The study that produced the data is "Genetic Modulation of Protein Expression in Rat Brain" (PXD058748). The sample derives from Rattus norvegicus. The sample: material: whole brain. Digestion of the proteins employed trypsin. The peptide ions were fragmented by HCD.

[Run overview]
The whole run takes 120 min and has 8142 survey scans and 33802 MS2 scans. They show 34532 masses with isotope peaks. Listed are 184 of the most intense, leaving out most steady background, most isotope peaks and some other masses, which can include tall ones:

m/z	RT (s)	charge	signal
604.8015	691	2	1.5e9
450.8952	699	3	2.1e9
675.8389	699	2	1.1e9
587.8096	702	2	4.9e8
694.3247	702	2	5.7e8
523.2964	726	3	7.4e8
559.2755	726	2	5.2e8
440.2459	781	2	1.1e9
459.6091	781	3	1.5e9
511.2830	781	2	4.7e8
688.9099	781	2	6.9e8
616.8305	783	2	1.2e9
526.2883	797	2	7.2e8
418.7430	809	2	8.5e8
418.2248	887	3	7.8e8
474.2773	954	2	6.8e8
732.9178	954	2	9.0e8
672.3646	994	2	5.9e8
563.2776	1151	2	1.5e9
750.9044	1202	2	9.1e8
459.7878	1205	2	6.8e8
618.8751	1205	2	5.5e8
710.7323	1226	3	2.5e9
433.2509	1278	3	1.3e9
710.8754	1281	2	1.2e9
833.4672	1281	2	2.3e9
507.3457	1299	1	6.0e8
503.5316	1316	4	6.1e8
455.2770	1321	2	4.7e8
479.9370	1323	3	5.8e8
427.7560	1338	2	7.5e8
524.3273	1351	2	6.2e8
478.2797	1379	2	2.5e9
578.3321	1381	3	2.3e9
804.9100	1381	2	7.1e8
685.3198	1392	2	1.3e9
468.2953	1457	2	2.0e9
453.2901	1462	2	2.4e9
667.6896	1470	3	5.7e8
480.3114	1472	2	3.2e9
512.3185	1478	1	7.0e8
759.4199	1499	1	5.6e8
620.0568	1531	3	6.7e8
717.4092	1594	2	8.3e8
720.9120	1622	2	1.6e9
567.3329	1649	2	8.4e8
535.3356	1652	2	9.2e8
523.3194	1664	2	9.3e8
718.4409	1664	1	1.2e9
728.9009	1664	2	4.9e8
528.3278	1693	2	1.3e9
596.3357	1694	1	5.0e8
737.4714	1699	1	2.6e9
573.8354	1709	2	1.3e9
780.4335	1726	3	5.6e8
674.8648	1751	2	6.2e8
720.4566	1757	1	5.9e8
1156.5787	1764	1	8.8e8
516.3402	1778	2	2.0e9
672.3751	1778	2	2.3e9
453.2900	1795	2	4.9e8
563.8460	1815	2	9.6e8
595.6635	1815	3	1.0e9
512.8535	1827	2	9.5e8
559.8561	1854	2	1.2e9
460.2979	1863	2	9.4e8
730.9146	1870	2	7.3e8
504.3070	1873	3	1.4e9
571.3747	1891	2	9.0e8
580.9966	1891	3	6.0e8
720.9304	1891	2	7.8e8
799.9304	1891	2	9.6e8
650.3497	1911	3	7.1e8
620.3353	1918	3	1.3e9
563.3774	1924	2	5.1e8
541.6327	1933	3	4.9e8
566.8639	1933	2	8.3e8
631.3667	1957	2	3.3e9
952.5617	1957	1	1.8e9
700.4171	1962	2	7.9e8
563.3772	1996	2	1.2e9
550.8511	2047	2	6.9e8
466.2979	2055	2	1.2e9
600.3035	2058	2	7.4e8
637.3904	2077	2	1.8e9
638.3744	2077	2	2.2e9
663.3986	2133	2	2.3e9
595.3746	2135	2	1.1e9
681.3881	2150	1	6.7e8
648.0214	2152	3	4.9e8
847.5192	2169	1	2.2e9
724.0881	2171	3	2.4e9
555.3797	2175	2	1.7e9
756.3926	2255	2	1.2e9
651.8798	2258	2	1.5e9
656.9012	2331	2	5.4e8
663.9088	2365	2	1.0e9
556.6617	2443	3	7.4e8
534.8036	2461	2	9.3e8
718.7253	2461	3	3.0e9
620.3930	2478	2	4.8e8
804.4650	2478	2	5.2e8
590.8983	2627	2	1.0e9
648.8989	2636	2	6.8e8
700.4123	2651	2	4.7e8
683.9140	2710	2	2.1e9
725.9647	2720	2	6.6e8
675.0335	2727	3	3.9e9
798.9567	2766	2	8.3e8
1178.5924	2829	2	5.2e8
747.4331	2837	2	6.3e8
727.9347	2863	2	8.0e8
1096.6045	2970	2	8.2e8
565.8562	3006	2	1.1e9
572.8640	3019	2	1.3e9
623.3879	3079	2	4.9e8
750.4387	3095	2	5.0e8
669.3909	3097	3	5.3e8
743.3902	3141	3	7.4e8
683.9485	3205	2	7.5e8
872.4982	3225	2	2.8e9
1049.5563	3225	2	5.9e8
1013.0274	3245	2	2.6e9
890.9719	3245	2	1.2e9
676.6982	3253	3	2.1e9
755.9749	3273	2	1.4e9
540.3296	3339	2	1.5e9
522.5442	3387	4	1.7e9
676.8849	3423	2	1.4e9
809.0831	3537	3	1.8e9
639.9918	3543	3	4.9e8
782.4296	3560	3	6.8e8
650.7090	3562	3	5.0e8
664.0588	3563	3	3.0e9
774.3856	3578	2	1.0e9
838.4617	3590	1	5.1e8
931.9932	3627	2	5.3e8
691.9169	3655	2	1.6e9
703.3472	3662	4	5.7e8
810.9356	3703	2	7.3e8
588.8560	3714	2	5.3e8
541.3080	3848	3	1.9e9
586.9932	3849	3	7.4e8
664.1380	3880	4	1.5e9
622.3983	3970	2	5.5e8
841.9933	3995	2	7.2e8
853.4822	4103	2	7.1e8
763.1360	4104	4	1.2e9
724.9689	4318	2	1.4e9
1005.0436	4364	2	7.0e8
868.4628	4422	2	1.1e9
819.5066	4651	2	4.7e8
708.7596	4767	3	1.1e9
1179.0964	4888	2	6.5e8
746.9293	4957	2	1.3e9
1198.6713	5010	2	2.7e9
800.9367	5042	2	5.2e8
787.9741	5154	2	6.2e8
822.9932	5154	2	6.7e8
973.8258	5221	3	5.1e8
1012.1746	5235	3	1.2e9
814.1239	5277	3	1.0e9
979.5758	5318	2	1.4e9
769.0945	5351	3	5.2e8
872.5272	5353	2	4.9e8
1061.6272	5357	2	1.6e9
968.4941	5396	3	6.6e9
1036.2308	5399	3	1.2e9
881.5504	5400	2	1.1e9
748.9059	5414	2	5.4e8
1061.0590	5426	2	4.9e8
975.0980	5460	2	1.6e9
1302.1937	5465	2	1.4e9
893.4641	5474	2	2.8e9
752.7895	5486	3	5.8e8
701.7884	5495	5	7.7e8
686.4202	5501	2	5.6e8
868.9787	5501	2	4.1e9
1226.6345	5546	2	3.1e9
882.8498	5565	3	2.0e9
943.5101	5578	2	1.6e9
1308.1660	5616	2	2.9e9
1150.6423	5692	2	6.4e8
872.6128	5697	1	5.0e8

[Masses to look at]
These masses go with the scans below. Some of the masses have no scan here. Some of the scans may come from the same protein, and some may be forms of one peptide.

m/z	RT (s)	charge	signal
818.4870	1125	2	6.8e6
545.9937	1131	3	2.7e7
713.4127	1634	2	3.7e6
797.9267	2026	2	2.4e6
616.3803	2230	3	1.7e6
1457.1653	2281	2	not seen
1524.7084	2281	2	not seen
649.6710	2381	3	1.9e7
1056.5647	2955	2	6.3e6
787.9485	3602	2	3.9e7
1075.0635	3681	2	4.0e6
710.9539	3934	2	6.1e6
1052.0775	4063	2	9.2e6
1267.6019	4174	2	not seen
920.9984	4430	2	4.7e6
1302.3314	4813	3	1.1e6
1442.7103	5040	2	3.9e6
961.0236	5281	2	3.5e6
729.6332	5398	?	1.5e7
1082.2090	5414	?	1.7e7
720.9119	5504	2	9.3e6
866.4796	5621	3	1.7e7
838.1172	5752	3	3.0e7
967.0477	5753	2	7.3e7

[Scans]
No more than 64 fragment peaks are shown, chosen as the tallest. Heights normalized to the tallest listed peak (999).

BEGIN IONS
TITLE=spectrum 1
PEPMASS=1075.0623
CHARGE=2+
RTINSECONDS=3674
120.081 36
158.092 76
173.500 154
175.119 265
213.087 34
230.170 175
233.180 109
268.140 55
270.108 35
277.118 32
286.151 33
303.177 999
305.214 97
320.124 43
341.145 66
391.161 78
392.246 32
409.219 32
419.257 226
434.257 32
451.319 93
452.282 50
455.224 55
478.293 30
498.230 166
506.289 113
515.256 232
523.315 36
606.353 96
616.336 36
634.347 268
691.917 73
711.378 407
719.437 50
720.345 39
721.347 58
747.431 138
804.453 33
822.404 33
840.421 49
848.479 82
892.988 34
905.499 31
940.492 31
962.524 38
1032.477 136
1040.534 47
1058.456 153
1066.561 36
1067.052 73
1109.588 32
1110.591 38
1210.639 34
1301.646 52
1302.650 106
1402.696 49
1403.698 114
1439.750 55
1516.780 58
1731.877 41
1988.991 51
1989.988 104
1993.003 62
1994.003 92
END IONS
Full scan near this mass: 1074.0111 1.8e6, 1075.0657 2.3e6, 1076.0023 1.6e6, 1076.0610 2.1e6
Matched peaks:
  175.119 y1
  303.177 y3
  515.256 y5
  711.378 y7
  840.421 y8
  1040.534 y10
  1301.646 y13
  1402.696 y14
  419.257 b1
  506.289 b2
  634.347 b3
  747.431 b4
  848.479 b5
  905.499 b6
  962.524 b7
  1109.588 b8
  1210.639 b9
  158.092 y1-NH3
  286.151 y3-NH3
  498.230 y5-NH3
  822.404 y8-H2O
  616.336 b3-H2O
  478.293 a2
  606.353 a3
  719.437 a4
  213.087 internal PD
  270.108 internal PDG
  341.145 internal PDGA
  120.081 imm. F
  305.214 cleaved tag
  1110.591 b8 isotope
Candidate peptides:
#1 (+304.21)-NSQLTGGFTVEPVPDGAR | 0.99
Source protein: Heparan sulfate proteoglycan 2 (Hspg2, F1LTJ5)

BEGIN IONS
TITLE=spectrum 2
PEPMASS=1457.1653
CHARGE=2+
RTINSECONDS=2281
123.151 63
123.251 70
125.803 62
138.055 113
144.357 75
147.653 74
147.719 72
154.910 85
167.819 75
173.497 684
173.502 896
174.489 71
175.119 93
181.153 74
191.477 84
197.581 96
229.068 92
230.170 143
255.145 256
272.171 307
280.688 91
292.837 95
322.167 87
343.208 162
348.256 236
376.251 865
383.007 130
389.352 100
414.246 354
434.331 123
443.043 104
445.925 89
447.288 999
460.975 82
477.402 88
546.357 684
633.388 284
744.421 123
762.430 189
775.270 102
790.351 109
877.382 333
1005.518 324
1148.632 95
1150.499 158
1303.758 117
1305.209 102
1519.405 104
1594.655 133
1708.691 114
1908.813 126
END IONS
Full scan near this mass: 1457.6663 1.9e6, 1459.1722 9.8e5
Matched peaks:
  175.119 y1
  272.171 y2
  343.208 y3
  414.246 y4
  790.351 y7
  877.382 y8
  1150.499 y10
  1594.655 y14
  1708.691 y15
  1908.813 y17
  376.251 b1
  447.288 b2
  546.357 b3
  633.388 b4
  762.430 b5
  1005.518 b7
  255.145 y2-NH3
  744.421 b5-H2O
  348.256 a1
Candidate peptides:
#1 (+304.21)-AAVSEQDSLNNNESC(+57.02)LSSC(+57.02)EAAPR | 0.99
Source protein: Consortin, connexin sorting protein (Cnst, A0A8I5ZKG8)

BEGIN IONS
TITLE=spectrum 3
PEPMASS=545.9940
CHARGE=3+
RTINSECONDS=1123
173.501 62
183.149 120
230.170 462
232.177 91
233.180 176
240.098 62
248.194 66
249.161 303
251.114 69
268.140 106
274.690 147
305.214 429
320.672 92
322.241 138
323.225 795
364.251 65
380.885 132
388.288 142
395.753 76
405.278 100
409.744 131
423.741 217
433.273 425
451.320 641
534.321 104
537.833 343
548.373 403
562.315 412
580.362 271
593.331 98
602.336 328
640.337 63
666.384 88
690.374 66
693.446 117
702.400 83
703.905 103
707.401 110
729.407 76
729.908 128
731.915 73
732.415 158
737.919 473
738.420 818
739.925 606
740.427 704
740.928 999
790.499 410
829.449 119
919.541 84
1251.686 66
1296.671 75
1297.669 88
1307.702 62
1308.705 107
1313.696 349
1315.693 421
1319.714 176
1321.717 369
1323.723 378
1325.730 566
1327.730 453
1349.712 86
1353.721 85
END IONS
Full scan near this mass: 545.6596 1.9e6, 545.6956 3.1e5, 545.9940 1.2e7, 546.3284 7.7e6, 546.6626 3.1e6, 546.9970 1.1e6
Matched peaks:
  451.320 y1
  580.362 y2
  693.446 y3
  790.499 y4
  395.753 y4++
  537.833 y6++
  433.273 b1
  562.315 b2
  690.374 b3
  423.741 b4++
  593.331 b7++
  829.449 b4-NH3
  405.278 a1
  534.321 a2
  305.214 cleaved tag
Candidate peptides:
#1 (+304.21)-QEQRPLEK(+304.21) | 0.99
Source protein: non-specific serine/threonine protein kinase (Tnik, A0A0G2K490)

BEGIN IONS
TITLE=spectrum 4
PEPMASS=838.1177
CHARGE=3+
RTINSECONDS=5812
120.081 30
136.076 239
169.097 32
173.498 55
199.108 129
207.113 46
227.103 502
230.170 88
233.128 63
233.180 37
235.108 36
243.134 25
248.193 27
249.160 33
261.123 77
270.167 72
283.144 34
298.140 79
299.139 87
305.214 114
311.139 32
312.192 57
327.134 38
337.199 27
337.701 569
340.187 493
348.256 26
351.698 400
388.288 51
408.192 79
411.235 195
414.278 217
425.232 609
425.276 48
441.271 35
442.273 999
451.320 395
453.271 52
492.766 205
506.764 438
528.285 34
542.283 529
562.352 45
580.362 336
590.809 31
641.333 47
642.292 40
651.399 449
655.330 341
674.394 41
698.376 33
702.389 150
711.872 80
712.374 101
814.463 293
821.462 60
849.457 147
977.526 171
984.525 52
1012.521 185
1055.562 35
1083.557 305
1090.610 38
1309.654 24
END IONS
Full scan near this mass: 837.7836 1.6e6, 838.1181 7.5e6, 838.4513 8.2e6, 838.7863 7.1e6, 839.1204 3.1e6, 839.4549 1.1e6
Matched peaks:
  451.320 y1
  580.362 y2
  651.399 y3
  814.463 y4
  977.526 y5
  1090.610 y6
  442.273 b1
  270.167 b2++
  702.389 b3
  351.698 b3++
  849.457 b4
  425.232 b4++
  1012.521 b5
  506.764 b5++
  1083.557 b6
  542.283 b6++
  590.809 b7++
  1309.654 b8
  655.330 b8++
  711.872 b9++
  562.352 y2-H2O
  414.278 a1
  674.394 a3
  821.462 a4
  984.525 a5
  1055.562 a6
  169.097 internal AP
  199.108 internal PE-CO
  207.113 internal YA-CO
  227.103 internal PE
  233.128 internal PY-CO
  235.108 internal YA
  243.134 internal EL
  261.123 internal PY
  283.144 internal YF-CO
  298.140 internal APE
  299.139 internal YY-CO
  311.139 internal YF
  327.134 internal YY
  340.187 internal PEL
  408.192 internal PYF
  453.271 internal PELL
  642.292 internal PYFYA
  120.081 imm. F
  136.076 imm. Y
  305.214 cleaved tag
  712.374 b9++ isotope
Candidate peptides:
#1 (+304.21)-HPYFYAPELLYYAEK(+304.21) | 0.99
Source protein: Albumin (Alb, P02770)

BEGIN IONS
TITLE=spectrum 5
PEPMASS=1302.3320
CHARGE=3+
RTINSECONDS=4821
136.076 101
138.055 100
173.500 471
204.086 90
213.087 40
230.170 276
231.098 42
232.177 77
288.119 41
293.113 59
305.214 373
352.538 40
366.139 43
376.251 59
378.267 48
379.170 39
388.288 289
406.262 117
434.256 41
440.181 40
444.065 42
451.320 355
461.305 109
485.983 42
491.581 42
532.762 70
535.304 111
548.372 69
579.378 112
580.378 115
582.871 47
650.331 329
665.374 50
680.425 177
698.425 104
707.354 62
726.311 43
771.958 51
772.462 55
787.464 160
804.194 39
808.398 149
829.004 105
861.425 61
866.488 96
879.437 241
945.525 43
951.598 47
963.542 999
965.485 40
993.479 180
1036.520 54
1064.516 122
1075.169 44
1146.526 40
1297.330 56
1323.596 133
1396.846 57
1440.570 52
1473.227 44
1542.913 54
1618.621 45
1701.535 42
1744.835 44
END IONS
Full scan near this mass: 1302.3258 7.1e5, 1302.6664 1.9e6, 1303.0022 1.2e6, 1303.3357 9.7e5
Matched peaks:
  451.320 y1
  579.378 y2
  680.425 y3
  866.488 y5
  963.542 y6
  698.425 y7++
  1542.913 y8
  771.958 y8++
  406.262 b1
  535.304 b2
  650.331 b3
  707.354 b4
  808.398 b5
  879.437 b6
  993.479 b7
  1064.516 b8
  1323.596 b11
  945.525 y6-H2O
  861.425 b6-H2O
  378.267 a1
  965.485 a7
  1036.520 a8
  213.087 internal TE-H2O
  231.098 internal TE
  288.119 internal TEG
  293.113 internal YE
  440.181 internal YEF
  580.378 internal FK(+304.21)
  136.076 imm. Y
  305.214 cleaved tag
  772.462 y8++ isotope
Candidate peptides:
#1 (+304.21)-TEDGTANAGSDYEFTEGTVIFK(+304.21)PGETQK(+304.21) | 0.99
Source protein: Sodium/calcium exchanger 1 (Slc8a1, Q01728)

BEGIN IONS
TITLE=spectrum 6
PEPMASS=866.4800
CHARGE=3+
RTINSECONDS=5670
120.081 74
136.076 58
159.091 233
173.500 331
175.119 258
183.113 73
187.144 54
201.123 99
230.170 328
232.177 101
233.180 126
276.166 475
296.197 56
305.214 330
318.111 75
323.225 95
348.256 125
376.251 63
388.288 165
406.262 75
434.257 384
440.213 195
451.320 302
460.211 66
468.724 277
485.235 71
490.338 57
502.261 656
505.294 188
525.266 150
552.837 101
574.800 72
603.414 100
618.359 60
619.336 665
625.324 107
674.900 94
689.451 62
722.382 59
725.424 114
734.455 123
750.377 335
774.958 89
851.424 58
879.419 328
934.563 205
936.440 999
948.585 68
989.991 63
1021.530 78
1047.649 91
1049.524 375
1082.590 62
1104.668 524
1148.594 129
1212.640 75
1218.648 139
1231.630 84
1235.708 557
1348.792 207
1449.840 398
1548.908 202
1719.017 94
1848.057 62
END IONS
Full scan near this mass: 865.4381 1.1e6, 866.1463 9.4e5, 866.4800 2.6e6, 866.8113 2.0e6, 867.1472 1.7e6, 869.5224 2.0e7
Matched peaks:
  175.119 y1
  276.166 y2
  502.261 y4
  934.563 y5
  1047.649 y6
  1104.668 y7
  552.837 y7++
  1235.708 y8
  618.359 y8++
  1348.792 y9
  674.900 y9++
  1449.840 y10
  725.424 y10++
  1548.908 y11
  774.958 y11++
  1719.017 y13
  1848.057 y14
  1082.590 y17++
  434.257 b1
  505.294 b2
  619.336 b3
  750.377 b4
  879.419 b5
  936.440 b6
  1049.524 b7
  1148.594 b8
  485.235 y4-NH3
  1231.630 b9-H2O
  406.262 a1
  722.382 a4
  851.424 a5
  1021.530 a7
  183.113 internal VT-H2O
  201.123 internal VT
  318.111 internal MEG
  603.414 internal GLK(+304.21)
  734.455 internal MGLK(+304.21)
  305.214 cleaved tag
Candidate peptides:
#1 (+304.21)-EANMEGIVTIMGLK(+304.21)PETR | 0.99
Source protein: Neural cell adhesion molecule 1 (Ncam1, A0A8I6ACD2)

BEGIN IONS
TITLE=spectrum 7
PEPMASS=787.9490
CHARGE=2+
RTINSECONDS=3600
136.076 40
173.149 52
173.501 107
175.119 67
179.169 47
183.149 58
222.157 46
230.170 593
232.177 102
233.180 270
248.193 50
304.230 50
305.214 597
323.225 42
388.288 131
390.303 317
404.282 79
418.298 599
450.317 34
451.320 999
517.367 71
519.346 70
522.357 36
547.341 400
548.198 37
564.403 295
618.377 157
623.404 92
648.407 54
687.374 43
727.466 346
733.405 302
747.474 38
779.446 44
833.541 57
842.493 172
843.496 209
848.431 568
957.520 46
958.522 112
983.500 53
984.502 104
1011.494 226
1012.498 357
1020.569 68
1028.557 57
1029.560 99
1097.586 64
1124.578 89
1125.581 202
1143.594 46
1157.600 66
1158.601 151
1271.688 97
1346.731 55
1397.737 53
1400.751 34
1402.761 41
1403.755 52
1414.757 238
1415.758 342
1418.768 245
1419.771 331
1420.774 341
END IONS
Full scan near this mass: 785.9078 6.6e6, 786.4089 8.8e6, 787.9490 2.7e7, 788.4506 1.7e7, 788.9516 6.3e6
Matched peaks:
  451.320 y1
  564.403 y2
  727.466 y3
  842.493 y4
  957.520 y5
  1028.557 y6
  1157.600 y7
  418.298 b1
  547.341 b2
  618.377 b3
  733.405 b4
  848.431 b5
  1011.494 b6
  1124.578 b7
  390.303 a1
  519.346 a2
  983.500 a6
  136.076 imm. Y
  305.214 cleaved tag
Candidate peptides:
#1 (+304.21)-LEADDYLK(+304.21) | 0.99
Source protein: Phosphoinositide 3-kinase regulatory subunit 4 (Pik3r4, P0C0R5)

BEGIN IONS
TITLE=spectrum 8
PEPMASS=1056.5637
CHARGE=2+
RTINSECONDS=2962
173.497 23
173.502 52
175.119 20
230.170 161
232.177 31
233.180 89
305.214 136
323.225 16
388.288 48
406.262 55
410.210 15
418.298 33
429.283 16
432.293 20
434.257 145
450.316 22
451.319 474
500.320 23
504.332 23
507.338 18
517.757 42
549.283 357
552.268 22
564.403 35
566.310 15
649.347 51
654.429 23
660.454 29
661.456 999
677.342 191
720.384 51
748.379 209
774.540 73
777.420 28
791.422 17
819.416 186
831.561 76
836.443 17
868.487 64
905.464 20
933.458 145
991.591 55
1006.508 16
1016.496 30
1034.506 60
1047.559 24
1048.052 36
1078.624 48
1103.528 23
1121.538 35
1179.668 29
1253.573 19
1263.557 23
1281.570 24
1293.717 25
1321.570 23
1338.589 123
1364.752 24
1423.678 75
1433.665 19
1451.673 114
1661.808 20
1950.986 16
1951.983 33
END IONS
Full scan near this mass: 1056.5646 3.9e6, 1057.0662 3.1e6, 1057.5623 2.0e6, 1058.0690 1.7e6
Matched peaks:
  451.319 y1
  564.403 y2
  661.456 y3
  774.540 y4
  831.561 y5
  991.591 y6
  1078.624 y7
  1179.668 y8
  1293.717 y9
  1364.752 y10
  434.257 b1
  549.283 b2
  677.342 b3
  748.379 b4
  819.416 b5
  933.458 b6
  1034.506 b7
  1121.538 b8
  1281.570 b9
  1338.589 b10
  1451.673 b11
  1661.808 b13
  1016.496 b7-H2O
  1103.528 b8-H2O
  1263.557 b9-H2O
  1321.570 b10-NH3
  1433.665 b11-H2O
  406.262 a1
  649.347 a3
  720.384 a4
  791.422 a5
  905.464 a6
  1006.508 a7
  1253.573 a9
  1423.678 a11
  1047.559 precursor-H2O++
  1048.052 precursor-NH3++
  305.214 cleaved tag
Candidate peptides:
#1 (+304.21)-EDQAANTSC(+57.02)GLPLK(+304.21) | 0.99
Source protein: HECT domain E3 ubiquitin protein ligase 4 (Hectd4, A0A8I5ZZM0)

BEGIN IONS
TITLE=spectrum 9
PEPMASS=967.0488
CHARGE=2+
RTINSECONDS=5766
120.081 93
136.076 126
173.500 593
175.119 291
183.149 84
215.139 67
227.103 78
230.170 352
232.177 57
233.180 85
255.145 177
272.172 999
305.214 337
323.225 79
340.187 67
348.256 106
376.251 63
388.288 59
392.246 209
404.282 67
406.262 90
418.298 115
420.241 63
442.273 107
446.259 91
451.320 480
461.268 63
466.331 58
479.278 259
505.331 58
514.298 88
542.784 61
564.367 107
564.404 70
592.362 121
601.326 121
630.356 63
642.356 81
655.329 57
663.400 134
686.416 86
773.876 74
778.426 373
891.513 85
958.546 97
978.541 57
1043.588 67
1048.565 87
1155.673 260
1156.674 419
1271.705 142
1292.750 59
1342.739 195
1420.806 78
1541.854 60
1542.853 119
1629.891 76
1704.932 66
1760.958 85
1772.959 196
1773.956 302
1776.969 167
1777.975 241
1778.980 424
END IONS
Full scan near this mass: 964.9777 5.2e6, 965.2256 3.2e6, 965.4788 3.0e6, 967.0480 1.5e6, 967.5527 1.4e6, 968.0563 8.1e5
Matched peaks:
  175.119 y1
  272.172 y2
  514.298 y4
  642.356 y5
  1155.673 y10
  1541.854 y14
  392.246 b1
  479.278 b2
  592.362 b3
  663.400 b4
  778.426 b5
  891.513 b6
  978.541 b7
  255.145 y2-NH3
  461.268 b2-H2O
  564.367 a3
  340.187 internal IEP
  305.214 cleaved tag
Candidate peptides:
#1 (+304.21)-SSLADISSLLQIEPR | 0.99
Source protein: Mitochondrial import receptor subunit TOM34 (Tomm34, Q3KRD5)

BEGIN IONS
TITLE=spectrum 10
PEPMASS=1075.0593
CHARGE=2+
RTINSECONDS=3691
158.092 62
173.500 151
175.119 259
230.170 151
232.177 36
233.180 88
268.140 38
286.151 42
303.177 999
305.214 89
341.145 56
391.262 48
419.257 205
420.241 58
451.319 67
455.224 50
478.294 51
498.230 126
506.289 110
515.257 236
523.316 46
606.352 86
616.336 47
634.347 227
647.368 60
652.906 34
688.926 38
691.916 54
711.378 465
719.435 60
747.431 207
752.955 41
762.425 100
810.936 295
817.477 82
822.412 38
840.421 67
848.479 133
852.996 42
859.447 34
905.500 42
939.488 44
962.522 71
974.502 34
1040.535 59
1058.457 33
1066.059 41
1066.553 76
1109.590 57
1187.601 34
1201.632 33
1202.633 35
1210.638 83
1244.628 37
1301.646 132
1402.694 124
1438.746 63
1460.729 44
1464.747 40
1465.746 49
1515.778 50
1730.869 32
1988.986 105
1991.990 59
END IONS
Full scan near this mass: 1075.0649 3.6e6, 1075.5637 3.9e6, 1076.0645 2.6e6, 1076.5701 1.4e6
The same precursor as scan 1 and at about the same time. Recurring here: that scan's y1, y3, y5, y7, y8, y10, y13 and y14.
Matched peaks:
  175.119 y1
  303.177 y3
  515.257 y5
  711.378 y7
  840.421 y8
  939.488 y9
  1040.535 y10
  1187.601 y11
  1244.628 y12
  1301.646 y13
  1402.694 y14
  1515.778 y15
  1730.869 y17
  419.257 b1
  506.289 b2
  634.347 b3
  747.431 b4
  848.479 b5
  905.500 b6
  962.522 b7
  1109.590 b8
  1210.638 b9
  1438.746 b11
  158.092 y1-NH3
  286.151 y3-NH3
  498.230 y5-NH3
  616.336 b3-H2O
  391.262 a1
  478.294 a2
  606.352 a3
  719.435 a4
  1066.059 precursor-H2O++
  1066.553 precursor-NH3++
  341.145 internal PDGA
  305.214 cleaved tag
Candidate peptides:
#1 (+304.21)-NSQLTGGFTVEPVPDGAR | 0.99
Source protein: Heparan sulfate proteoglycan 2 (Hspg2, F1LTJ5)

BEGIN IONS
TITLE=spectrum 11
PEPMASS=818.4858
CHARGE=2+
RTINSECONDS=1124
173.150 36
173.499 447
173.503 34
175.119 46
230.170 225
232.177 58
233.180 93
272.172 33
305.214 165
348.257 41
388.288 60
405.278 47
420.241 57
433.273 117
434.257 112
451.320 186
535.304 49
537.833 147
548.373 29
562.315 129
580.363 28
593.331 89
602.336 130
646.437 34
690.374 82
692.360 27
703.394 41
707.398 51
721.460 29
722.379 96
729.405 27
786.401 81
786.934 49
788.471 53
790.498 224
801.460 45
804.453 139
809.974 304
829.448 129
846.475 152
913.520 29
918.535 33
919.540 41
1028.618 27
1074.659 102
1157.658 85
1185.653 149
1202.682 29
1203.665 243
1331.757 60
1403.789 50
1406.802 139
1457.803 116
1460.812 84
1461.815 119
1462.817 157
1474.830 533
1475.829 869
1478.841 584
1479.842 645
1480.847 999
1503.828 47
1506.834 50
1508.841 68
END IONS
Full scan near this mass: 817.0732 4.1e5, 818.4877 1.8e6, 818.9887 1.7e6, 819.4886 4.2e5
Same neutral mass as scan 3, in a different charge state and at about the same time. Recurring here: scan 3's b1, b2, b3, b7++, y1, y2, y4 and y6++.
Matched peaks:
  451.320 y1
  580.363 y2
  790.498 y4
  1074.659 y6
  537.833 y6++
  433.273 b1
  562.315 b2
  690.374 b3
  846.475 b4
  1185.653 b7
  593.331 b7++
  829.448 b4-NH3
  405.278 a1
  1157.658 a7
  809.974 precursor-NH3++
  305.214 cleaved tag
Candidate peptides:
#1 (+304.21)-QEQRPLEK(+304.21) | 0.95
Source protein: non-specific serine/threonine protein kinase (Tnik, A0A0G2K490)

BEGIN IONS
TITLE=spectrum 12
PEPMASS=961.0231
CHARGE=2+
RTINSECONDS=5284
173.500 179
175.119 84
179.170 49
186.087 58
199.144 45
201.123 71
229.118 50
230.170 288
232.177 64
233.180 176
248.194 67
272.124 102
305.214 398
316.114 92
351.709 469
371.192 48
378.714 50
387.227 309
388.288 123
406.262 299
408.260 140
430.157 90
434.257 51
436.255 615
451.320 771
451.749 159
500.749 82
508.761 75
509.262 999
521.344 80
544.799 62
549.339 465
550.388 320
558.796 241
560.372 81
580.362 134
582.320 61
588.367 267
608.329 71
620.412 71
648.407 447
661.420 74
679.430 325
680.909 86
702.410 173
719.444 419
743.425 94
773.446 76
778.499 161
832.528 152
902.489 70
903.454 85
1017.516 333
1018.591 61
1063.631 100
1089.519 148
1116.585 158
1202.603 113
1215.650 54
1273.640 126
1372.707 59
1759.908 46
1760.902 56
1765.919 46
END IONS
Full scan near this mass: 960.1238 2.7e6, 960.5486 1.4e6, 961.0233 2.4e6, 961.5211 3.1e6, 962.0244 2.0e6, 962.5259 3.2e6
Matched peaks:
  451.320 y1
  580.362 y2
  743.425 y3
  903.454 y4
  1089.519 y6
  1202.603 y7
  1273.640 y8
  1372.707 y9
  436.255 b1
  549.339 b2
  648.407 b3
  719.444 b4
  832.528 b5
  1018.591 b7
  408.260 a1
  521.344 a2
  620.412 a3
  371.192 internal ALGE
  305.214 cleaved tag
Candidate peptides:
#1 (+304.21)-MLVALGEC(+57.02)YEK(+304.21) | 0.99
Source protein: Cell division cycle 23 (Cdc23, A0A8I6AB31)

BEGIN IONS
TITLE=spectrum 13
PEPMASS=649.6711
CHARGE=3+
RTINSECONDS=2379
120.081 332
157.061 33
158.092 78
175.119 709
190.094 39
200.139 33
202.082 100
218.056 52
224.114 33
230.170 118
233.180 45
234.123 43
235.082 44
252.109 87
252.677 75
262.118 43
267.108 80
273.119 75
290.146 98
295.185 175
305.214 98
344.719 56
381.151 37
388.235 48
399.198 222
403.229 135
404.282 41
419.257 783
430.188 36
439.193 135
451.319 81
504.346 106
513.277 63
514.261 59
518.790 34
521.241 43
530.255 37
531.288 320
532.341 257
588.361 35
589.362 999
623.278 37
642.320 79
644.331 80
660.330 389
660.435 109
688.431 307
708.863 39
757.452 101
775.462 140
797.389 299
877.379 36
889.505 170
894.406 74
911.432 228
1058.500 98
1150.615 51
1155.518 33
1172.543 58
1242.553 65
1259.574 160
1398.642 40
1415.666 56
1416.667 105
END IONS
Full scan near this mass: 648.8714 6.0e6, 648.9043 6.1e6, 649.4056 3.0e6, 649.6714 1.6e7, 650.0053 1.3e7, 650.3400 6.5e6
Matched peaks:
  175.119 y1
  290.146 y2
  403.229 y3
  531.288 y4
  660.330 y5
  797.389 y6
  399.198 y6++
  911.432 y7
  1058.500 y8
  1172.543 y9
  1259.574 y10
  1415.666 y12
  419.257 b1
  532.341 b2
  589.362 b3
  688.431 b4
  775.462 b5
  889.505 b6
  1150.615 b8
  708.863 b10++
  158.092 y1-NH3
  273.119 y2-NH3
  513.277 y4-H2O
  514.261 y4-NH3
  642.320 y5-H2O
  894.406 y7-NH3
  521.241 y8-NH3++
  1155.518 y9-NH3
  1242.553 y10-NH3
  1398.642 y12-NH3
  757.452 b5-H2O
  504.346 a2
  660.435 a4
  202.082 internal SN
  224.114 internal NH-CO
  234.123 internal NF-CO
  252.109 internal NH
  262.118 internal NF
  267.108 internal HE
  381.151 internal NHE
  120.081 imm. F
  305.214 cleaved tag
Candidate peptides:
#1 (+304.21)-NIGVSNFNHEQLDR | 0.99
Source protein: 1,5-anhydro-D-fructose reductase (Akr1e2, Q5U1Y4)

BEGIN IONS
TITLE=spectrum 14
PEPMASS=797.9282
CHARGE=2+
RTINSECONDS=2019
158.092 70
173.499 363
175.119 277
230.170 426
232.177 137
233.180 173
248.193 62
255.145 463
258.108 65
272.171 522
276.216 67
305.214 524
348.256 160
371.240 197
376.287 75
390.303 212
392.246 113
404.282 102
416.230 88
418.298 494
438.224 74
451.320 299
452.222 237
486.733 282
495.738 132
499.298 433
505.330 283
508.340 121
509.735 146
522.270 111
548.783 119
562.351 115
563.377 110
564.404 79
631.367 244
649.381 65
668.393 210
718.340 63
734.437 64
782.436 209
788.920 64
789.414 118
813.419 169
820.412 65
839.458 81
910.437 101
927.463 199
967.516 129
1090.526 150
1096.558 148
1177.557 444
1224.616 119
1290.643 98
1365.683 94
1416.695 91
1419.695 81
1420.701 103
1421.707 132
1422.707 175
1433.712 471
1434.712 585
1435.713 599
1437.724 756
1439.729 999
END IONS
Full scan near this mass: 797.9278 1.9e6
Matched peaks:
  175.119 y1
  272.171 y2
  371.240 y3
  499.298 y4
  813.419 y7
  927.463 y8
  1090.526 y9
  1177.557 y10
  418.298 b1
  505.330 b2
  668.393 b3
  782.436 b4
  839.458 b5
  967.516 b6
  1096.558 b7
  1224.616 b8
  158.092 y1-NH3
  255.145 y2-NH3
  910.437 y8-NH3
  390.303 a1
  788.920 precursor-H2O++
  789.414 precursor-NH3++
  305.214 cleaved tag
Candidate peptides:
#1 (+304.21)-LSYNGQEQVPR | 0.99
Source protein: Lysophosphatidic acid phosphatase type 6 (Acp6, F6Q1U6)

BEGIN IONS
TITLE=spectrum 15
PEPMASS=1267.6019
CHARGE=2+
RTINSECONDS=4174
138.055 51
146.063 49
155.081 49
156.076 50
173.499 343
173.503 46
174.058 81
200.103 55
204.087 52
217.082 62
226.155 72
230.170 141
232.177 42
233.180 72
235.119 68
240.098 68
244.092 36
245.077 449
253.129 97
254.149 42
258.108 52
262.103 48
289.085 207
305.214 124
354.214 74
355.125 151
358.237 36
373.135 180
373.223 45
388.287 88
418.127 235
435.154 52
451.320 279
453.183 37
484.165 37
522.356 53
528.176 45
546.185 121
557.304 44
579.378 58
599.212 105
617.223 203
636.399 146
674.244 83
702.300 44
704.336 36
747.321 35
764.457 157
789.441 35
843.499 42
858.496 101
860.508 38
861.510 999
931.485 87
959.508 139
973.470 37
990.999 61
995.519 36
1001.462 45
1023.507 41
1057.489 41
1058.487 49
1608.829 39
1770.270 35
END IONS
Matched peaks:
  451.320 y1
  522.356 y2
  579.378 y3
  636.399 y4
  764.457 y6
  861.510 y7
  174.058 b1
  289.085 b2
  418.127 b3
  546.185 b4
  617.223 b5
  674.244 b6
  528.176 b4-H2O
  599.212 b5-H2O
  146.063 a1
  155.081 internal GP
  200.103 internal QA
  217.082 internal DE-CO
  235.119 internal HP
  240.098 internal EQ-H2O
  245.077 internal DE
  254.149 internal PGV
  258.108 internal EQ
  355.125 internal DEQ-H2O
  373.135 internal DEQ
  453.183 internal SNNH
  305.214 cleaved tag
Candidate peptides:
#1 (+42.01)-MDEQAGPGVFFSNNHPGAGGAK(+304.21) | 0.99
Source protein: Striatin (Strn, P70483)

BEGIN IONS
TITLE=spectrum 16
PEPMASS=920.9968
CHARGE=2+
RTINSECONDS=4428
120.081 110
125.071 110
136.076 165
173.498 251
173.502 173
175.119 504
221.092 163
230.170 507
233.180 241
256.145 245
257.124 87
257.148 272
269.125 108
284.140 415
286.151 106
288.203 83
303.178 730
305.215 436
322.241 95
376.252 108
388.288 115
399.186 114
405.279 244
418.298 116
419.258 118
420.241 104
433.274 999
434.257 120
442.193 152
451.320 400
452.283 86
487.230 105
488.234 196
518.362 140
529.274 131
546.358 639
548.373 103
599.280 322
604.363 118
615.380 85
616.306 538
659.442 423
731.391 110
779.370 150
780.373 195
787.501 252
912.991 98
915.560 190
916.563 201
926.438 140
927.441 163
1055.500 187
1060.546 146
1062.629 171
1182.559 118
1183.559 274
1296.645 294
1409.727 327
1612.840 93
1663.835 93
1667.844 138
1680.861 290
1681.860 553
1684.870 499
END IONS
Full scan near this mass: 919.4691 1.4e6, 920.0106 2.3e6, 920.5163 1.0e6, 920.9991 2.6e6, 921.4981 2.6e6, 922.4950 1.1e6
Matched peaks:
  175.119 y1
  303.178 y2
  616.306 y5
  779.370 y6
  926.438 y7
  1182.559 y9
  433.274 b1
  546.358 b2
  659.442 b3
  787.501 b4
  915.560 b5
  1062.629 b6
  286.151 y2-NH3
  599.280 y5-NH3
  405.279 a1
  518.362 a2
  442.193 internal PSEQ
  120.081 imm. F
  136.076 imm. Y
  305.215 cleaved tag
  916.563 b5 isotope
  927.441 y7 isotope
Candidate peptides:
#1 (+304.21)-QLLQQFYPSEQR | 0.99
Source protein: Acyl-CoA synthetase family member 3 (Acsf3, D3ZUX7)

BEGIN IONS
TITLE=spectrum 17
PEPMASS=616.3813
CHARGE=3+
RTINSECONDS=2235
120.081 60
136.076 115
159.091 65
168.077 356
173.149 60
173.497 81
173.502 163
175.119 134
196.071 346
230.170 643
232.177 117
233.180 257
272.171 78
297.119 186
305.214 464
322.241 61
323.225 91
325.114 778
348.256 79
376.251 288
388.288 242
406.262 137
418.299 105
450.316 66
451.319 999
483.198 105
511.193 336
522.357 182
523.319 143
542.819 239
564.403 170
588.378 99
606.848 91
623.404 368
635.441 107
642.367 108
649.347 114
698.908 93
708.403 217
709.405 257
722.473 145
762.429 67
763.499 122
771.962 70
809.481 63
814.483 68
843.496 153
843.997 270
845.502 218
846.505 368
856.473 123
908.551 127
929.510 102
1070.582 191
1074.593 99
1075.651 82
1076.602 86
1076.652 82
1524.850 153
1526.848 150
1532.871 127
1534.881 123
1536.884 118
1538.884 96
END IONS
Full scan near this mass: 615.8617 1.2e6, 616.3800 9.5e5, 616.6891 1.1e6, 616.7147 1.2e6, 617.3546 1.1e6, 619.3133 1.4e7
Matched peaks:
  451.319 y1
  564.403 y2
  635.441 y3
  763.499 y4
  406.262 b1
  542.819 b4++
  606.848 b5++
  642.367 b6++
  698.908 b7++
  305.214 cleaved tag
Candidate peptides:
#1 (+304.21)-TMK(+304.21)DQALK(+304.21) | 0.98
Source protein: Synaptotagmin-1 (Syt1, P21707)

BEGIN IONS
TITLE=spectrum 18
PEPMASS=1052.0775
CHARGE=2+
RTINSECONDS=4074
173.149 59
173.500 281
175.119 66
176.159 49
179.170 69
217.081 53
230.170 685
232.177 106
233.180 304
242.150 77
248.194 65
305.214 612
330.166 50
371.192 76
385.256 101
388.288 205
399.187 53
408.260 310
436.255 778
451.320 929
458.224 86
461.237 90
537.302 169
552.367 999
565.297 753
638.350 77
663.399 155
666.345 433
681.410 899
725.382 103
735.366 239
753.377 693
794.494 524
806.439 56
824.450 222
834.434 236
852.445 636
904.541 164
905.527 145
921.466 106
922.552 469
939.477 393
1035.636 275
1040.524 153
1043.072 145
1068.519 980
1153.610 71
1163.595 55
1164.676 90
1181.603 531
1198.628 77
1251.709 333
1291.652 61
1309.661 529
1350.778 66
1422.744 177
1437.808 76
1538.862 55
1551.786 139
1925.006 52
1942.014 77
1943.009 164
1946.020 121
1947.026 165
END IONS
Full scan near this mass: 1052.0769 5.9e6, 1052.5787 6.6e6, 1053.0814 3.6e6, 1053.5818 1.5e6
Matched peaks:
  451.320 y1
  552.367 y2
  681.410 y3
  794.494 y4
  922.552 y5
  1035.636 y6
  1164.676 y7
  1251.709 y8
  1350.778 y9
  1437.808 y10
  1538.862 y11
  436.255 b1
  565.297 b2
  666.345 b3
  753.377 b4
  852.445 b5
  939.477 b6
  1068.519 b7
  1181.603 b8
  1309.661 b9
  1422.744 b10
  1551.786 b11
  663.399 y3-H2O
  904.541 y5-H2O
  905.527 y5-NH3
  735.366 b4-H2O
  834.434 b5-H2O
  921.466 b6-H2O
  1163.595 b8-H2O
  1291.652 b9-H2O
  408.260 a1
  537.302 a2
  638.350 a3
  725.382 a4
  824.450 a5
  1040.524 a7
  1153.610 a8
  1043.072 precursor-H2O++
  217.081 internal SE
  242.150 internal IQ
  330.166 internal SEI
  371.192 internal EIQ
  458.224 internal SEIQ
  305.214 cleaved tag
Candidate peptides:
#1 (+304.21)-METSVSEIQIETK(+304.21) | 0.99
Source protein: A-kinase anchor protein 5 (Akap5, P24587)

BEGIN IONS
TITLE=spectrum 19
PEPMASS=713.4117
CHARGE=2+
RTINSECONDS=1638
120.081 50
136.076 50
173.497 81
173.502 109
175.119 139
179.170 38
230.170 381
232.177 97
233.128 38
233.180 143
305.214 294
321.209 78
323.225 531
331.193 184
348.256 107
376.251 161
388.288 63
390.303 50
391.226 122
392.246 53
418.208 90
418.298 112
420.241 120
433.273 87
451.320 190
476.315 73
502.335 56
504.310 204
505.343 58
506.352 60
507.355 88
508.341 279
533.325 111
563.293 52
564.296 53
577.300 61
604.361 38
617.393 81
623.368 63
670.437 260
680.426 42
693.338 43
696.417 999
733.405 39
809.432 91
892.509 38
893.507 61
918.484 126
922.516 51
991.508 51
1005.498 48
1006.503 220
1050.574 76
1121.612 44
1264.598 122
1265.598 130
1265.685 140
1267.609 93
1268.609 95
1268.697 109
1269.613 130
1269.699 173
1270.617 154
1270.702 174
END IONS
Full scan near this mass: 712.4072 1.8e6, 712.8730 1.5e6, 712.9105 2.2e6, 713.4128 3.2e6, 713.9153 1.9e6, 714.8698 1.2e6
Matched peaks:
  451.320 y1
  508.341 y2
  623.368 y3
  809.432 y5
  922.516 y6
  1050.574 y8
  376.251 b1
  433.273 b2
  504.310 b3
  617.393 b4
  918.484 b7
  348.256 a1
  476.315 a3
  305.214 cleaved tag
Candidate peptides:
#1 (+304.21)-AGALGEDGK(+304.21) | 0.99
Source protein: Hephaestin (Heph, Q920H8)

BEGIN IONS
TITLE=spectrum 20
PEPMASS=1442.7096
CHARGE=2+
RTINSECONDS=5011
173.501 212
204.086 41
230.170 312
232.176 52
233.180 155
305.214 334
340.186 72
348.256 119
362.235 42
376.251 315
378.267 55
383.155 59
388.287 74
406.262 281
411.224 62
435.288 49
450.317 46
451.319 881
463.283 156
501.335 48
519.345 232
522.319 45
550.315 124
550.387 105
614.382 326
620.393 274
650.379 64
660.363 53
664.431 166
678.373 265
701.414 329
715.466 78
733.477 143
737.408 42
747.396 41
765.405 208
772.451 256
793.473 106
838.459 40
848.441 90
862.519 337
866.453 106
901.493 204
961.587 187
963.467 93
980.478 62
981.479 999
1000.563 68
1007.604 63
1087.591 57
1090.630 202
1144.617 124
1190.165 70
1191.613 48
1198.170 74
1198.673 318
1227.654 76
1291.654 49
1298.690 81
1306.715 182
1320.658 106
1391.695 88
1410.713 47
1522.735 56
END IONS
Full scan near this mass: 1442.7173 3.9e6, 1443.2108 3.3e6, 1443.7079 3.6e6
Matched peaks:
  451.319 y1
  614.382 y2
  701.414 y3
  772.451 y4
  901.493 y5
  1000.563 y6
  1087.591 y7
  1144.617 y8
  1291.654 y9
  376.251 b1
  463.283 b2
  550.315 b3
  678.373 b4
  765.405 b5
  866.453 b6
  981.479 b7
  1191.613 b9
  1320.658 b10
  1391.695 b11
  1522.735 b12
  1227.654 y9-CH4SO
  1298.690 y10-CH4SO
  660.363 b4-H2O
  747.396 b5-H2O
  848.441 b6-H2O
  963.467 b7-H2O
  348.256 a1
  435.288 a2
  522.319 a3
  650.379 a4
  737.408 a5
  838.459 a6
  1410.713 precursor-CH4SO++
  340.186 internal PLE
  411.224 internal PLEA
  305.214 cleaved tag
Candidate peptides:
#1 (+304.21)-ASSQSTDPLEAMAM(+15.99)GSVEASYK(+304.21) | 0.98
Source protein: Pyruvate kinase PKM (Pkm, P11980)

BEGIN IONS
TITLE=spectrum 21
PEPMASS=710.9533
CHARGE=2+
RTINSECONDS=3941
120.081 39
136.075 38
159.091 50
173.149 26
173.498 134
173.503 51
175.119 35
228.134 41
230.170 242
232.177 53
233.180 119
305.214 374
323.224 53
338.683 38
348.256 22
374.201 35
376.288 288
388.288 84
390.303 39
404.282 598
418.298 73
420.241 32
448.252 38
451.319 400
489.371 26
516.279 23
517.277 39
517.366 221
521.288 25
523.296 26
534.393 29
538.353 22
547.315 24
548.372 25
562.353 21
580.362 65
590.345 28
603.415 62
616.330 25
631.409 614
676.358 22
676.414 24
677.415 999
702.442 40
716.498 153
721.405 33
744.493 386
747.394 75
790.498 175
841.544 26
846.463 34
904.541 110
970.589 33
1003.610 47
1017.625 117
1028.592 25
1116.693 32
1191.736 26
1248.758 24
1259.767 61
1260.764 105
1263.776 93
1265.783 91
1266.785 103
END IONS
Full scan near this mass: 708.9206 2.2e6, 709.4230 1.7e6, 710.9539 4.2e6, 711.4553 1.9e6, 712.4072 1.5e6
Matched peaks:
  451.319 y1
  580.362 y2
  677.415 y3
  790.498 y4
  1017.625 y7
  404.282 b1
  631.409 b4
  744.493 b5
  841.544 b6
  970.589 b7
  562.353 y2-H2O
  376.288 a1
  603.415 a4
  716.498 a5
  702.442 precursor-NH3++
  228.134 internal GGI
  305.214 cleaved tag
Candidate peptides:
#1 (+304.21)-VGGILPEK(+304.21) | 0.95
Source protein: Heparan sulfate proteoglycan 2 (Hspg2, F1LTJ5)

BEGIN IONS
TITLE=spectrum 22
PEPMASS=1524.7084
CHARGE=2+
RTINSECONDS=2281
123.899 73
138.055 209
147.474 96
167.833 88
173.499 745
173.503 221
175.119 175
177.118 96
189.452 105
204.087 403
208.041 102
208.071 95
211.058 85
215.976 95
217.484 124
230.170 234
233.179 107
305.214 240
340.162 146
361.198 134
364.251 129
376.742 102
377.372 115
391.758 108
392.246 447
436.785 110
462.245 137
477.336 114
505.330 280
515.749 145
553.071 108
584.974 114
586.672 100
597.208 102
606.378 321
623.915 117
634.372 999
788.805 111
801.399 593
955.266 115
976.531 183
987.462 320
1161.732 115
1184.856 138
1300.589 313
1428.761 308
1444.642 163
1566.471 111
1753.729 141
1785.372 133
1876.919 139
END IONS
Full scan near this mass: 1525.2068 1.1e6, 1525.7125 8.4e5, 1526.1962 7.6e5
Matched peaks:
  175.119 y1
  361.198 y2
  462.245 y3
  801.399 y6
  987.462 y8
  1300.589 y11
  1444.642 y13
  392.246 b1
  505.330 b2
  634.372 b3
  364.251 a1
  477.336 a2
  606.378 a3
  340.162 internal PNQ
  305.214 cleaved tag
Candidate peptides:
#1 (+304.21)-SLEPESQQNSAEGSPSEGEPNQTWR | 0.90
Source protein: HID1 domain containing (Hid1, D4A0C3)

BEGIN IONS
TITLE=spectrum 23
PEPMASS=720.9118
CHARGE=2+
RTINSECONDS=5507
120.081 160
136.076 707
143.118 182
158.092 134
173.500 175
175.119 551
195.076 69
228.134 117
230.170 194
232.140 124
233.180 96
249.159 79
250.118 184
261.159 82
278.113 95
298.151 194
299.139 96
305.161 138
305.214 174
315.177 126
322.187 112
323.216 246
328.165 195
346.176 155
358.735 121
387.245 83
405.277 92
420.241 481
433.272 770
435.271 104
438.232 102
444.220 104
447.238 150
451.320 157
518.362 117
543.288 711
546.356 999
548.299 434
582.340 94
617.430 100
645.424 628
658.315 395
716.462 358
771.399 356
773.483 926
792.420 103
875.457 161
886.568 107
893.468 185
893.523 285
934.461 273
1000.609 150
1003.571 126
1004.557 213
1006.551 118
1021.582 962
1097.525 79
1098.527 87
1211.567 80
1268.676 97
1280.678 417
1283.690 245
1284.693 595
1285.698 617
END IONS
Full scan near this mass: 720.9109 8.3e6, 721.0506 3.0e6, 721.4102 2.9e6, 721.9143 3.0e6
Matched peaks:
  175.119 y1
  322.187 y2
  435.271 y3
  893.523 y7
  1021.582 y8
  420.241 b1
  548.299 b2
  792.420 b4
  893.468 b5
  1006.551 b6
  158.092 y1-NH3
  305.161 y2-NH3
  1003.571 y8-H2O
  1004.557 y8-NH3
  875.457 b5-H2O
  328.165 internal PFT-H2O
  346.176 internal PFT
  120.081 imm. F
  305.214 cleaved tag
Candidate peptides:
#1 (+304.21)-DQPFTILFR | 0.99
Source protein: Fibulin-5 (Fbln5, Q9WVH8)

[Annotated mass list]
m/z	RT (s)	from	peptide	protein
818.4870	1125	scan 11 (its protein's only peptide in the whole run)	(+304.21)-QEQRPLEK(+304.21)	Tnik (rests on one peptide)
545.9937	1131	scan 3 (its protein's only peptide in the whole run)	(+304.21)-QEQRPLEK(+304.21)	Tnik (rests on one peptide)
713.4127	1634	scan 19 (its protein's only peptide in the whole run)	(+304.21)-AGALGEDGK(+304.21)	Heph (rests on one peptide)
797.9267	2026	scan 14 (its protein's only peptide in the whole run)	(+304.21)-LSYNGQEQVPR	Acp6 (rests on one peptide)
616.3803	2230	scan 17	(+304.21)-TMK(+304.21)DQALK(+304.21)	Syt1
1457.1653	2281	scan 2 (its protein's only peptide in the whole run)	(+304.21)-AAVSEQDSLNNNESC(+57.02)LSSC(+57.02)EAAPR	Cnst (rests on one peptide)
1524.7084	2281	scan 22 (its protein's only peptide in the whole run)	(+304.21)-SLEPESQQNSAEGSPSEGEPNQTWR	Hid1 (rests on one peptide)
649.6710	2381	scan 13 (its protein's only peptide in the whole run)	(+304.21)-NIGVSNFNHEQLDR	Akr1e2 (rests on one peptide)
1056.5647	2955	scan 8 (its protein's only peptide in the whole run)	(+304.21)-EDQAANTSC(+57.02)GLPLK(+304.21)	Hectd4 (rests on one peptide)
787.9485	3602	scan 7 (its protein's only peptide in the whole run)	(+304.21)-LEADDYLK(+304.21)	Pik3r4 (rests on one peptide)
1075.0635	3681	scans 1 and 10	(+304.21)-NSQLTGGFTVEPVPDGAR	Hspg2
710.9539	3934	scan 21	(+304.21)-VGGILPEK(+304.21)	Hspg2
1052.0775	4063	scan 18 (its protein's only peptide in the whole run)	(+304.21)-METSVSEIQIETK(+304.21)	Akap5 (rests on one peptide)
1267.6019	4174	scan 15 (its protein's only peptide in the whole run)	(+42.01)-MDEQAGPGVFFSNNHPGAGGAK(+304.21)	Strn (rests on one peptide)
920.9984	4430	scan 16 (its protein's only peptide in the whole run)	(+304.21)-QLLQQFYPSEQR	Acsf3 (rests on one peptide)
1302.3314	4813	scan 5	(+304.21)-TEDGTANAGSDYEFTEGTVIFK(+304.21)PGETQK(+304.21)	Slc8a1
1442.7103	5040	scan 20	(+304.21)-ASSQSTDPLEAMAM(+15.99)GSVEASYK(+304.21)	Pkm
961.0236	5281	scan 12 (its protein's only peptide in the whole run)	(+304.21)-MLVALGEC(+57.02)YEK(+304.21)	Cdc23 (rests on one peptide)
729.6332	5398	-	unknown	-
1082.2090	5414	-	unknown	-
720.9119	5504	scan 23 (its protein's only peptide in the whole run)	(+304.21)-DQPFTILFR	Fbln5 (rests on one peptide)
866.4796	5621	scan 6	(+304.21)-EANMEGIVTIMGLK(+304.21)PETR	Ncam1
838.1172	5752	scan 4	(+304.21)-HPYFYAPELLYYAEK(+304.21)	Alb
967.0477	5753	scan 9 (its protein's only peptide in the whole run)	(+304.21)-SSLADISSLLQIEPR	Tomm34 (rests on one peptide)

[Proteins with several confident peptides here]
- Scans 1, 10 and 21: 2 peptides of Heparan sulfate proteoglycan 2 (Hspg2, F1LTJ5). These scans cover residues 1380-1397 and 3347-3354 of its 4408 residues.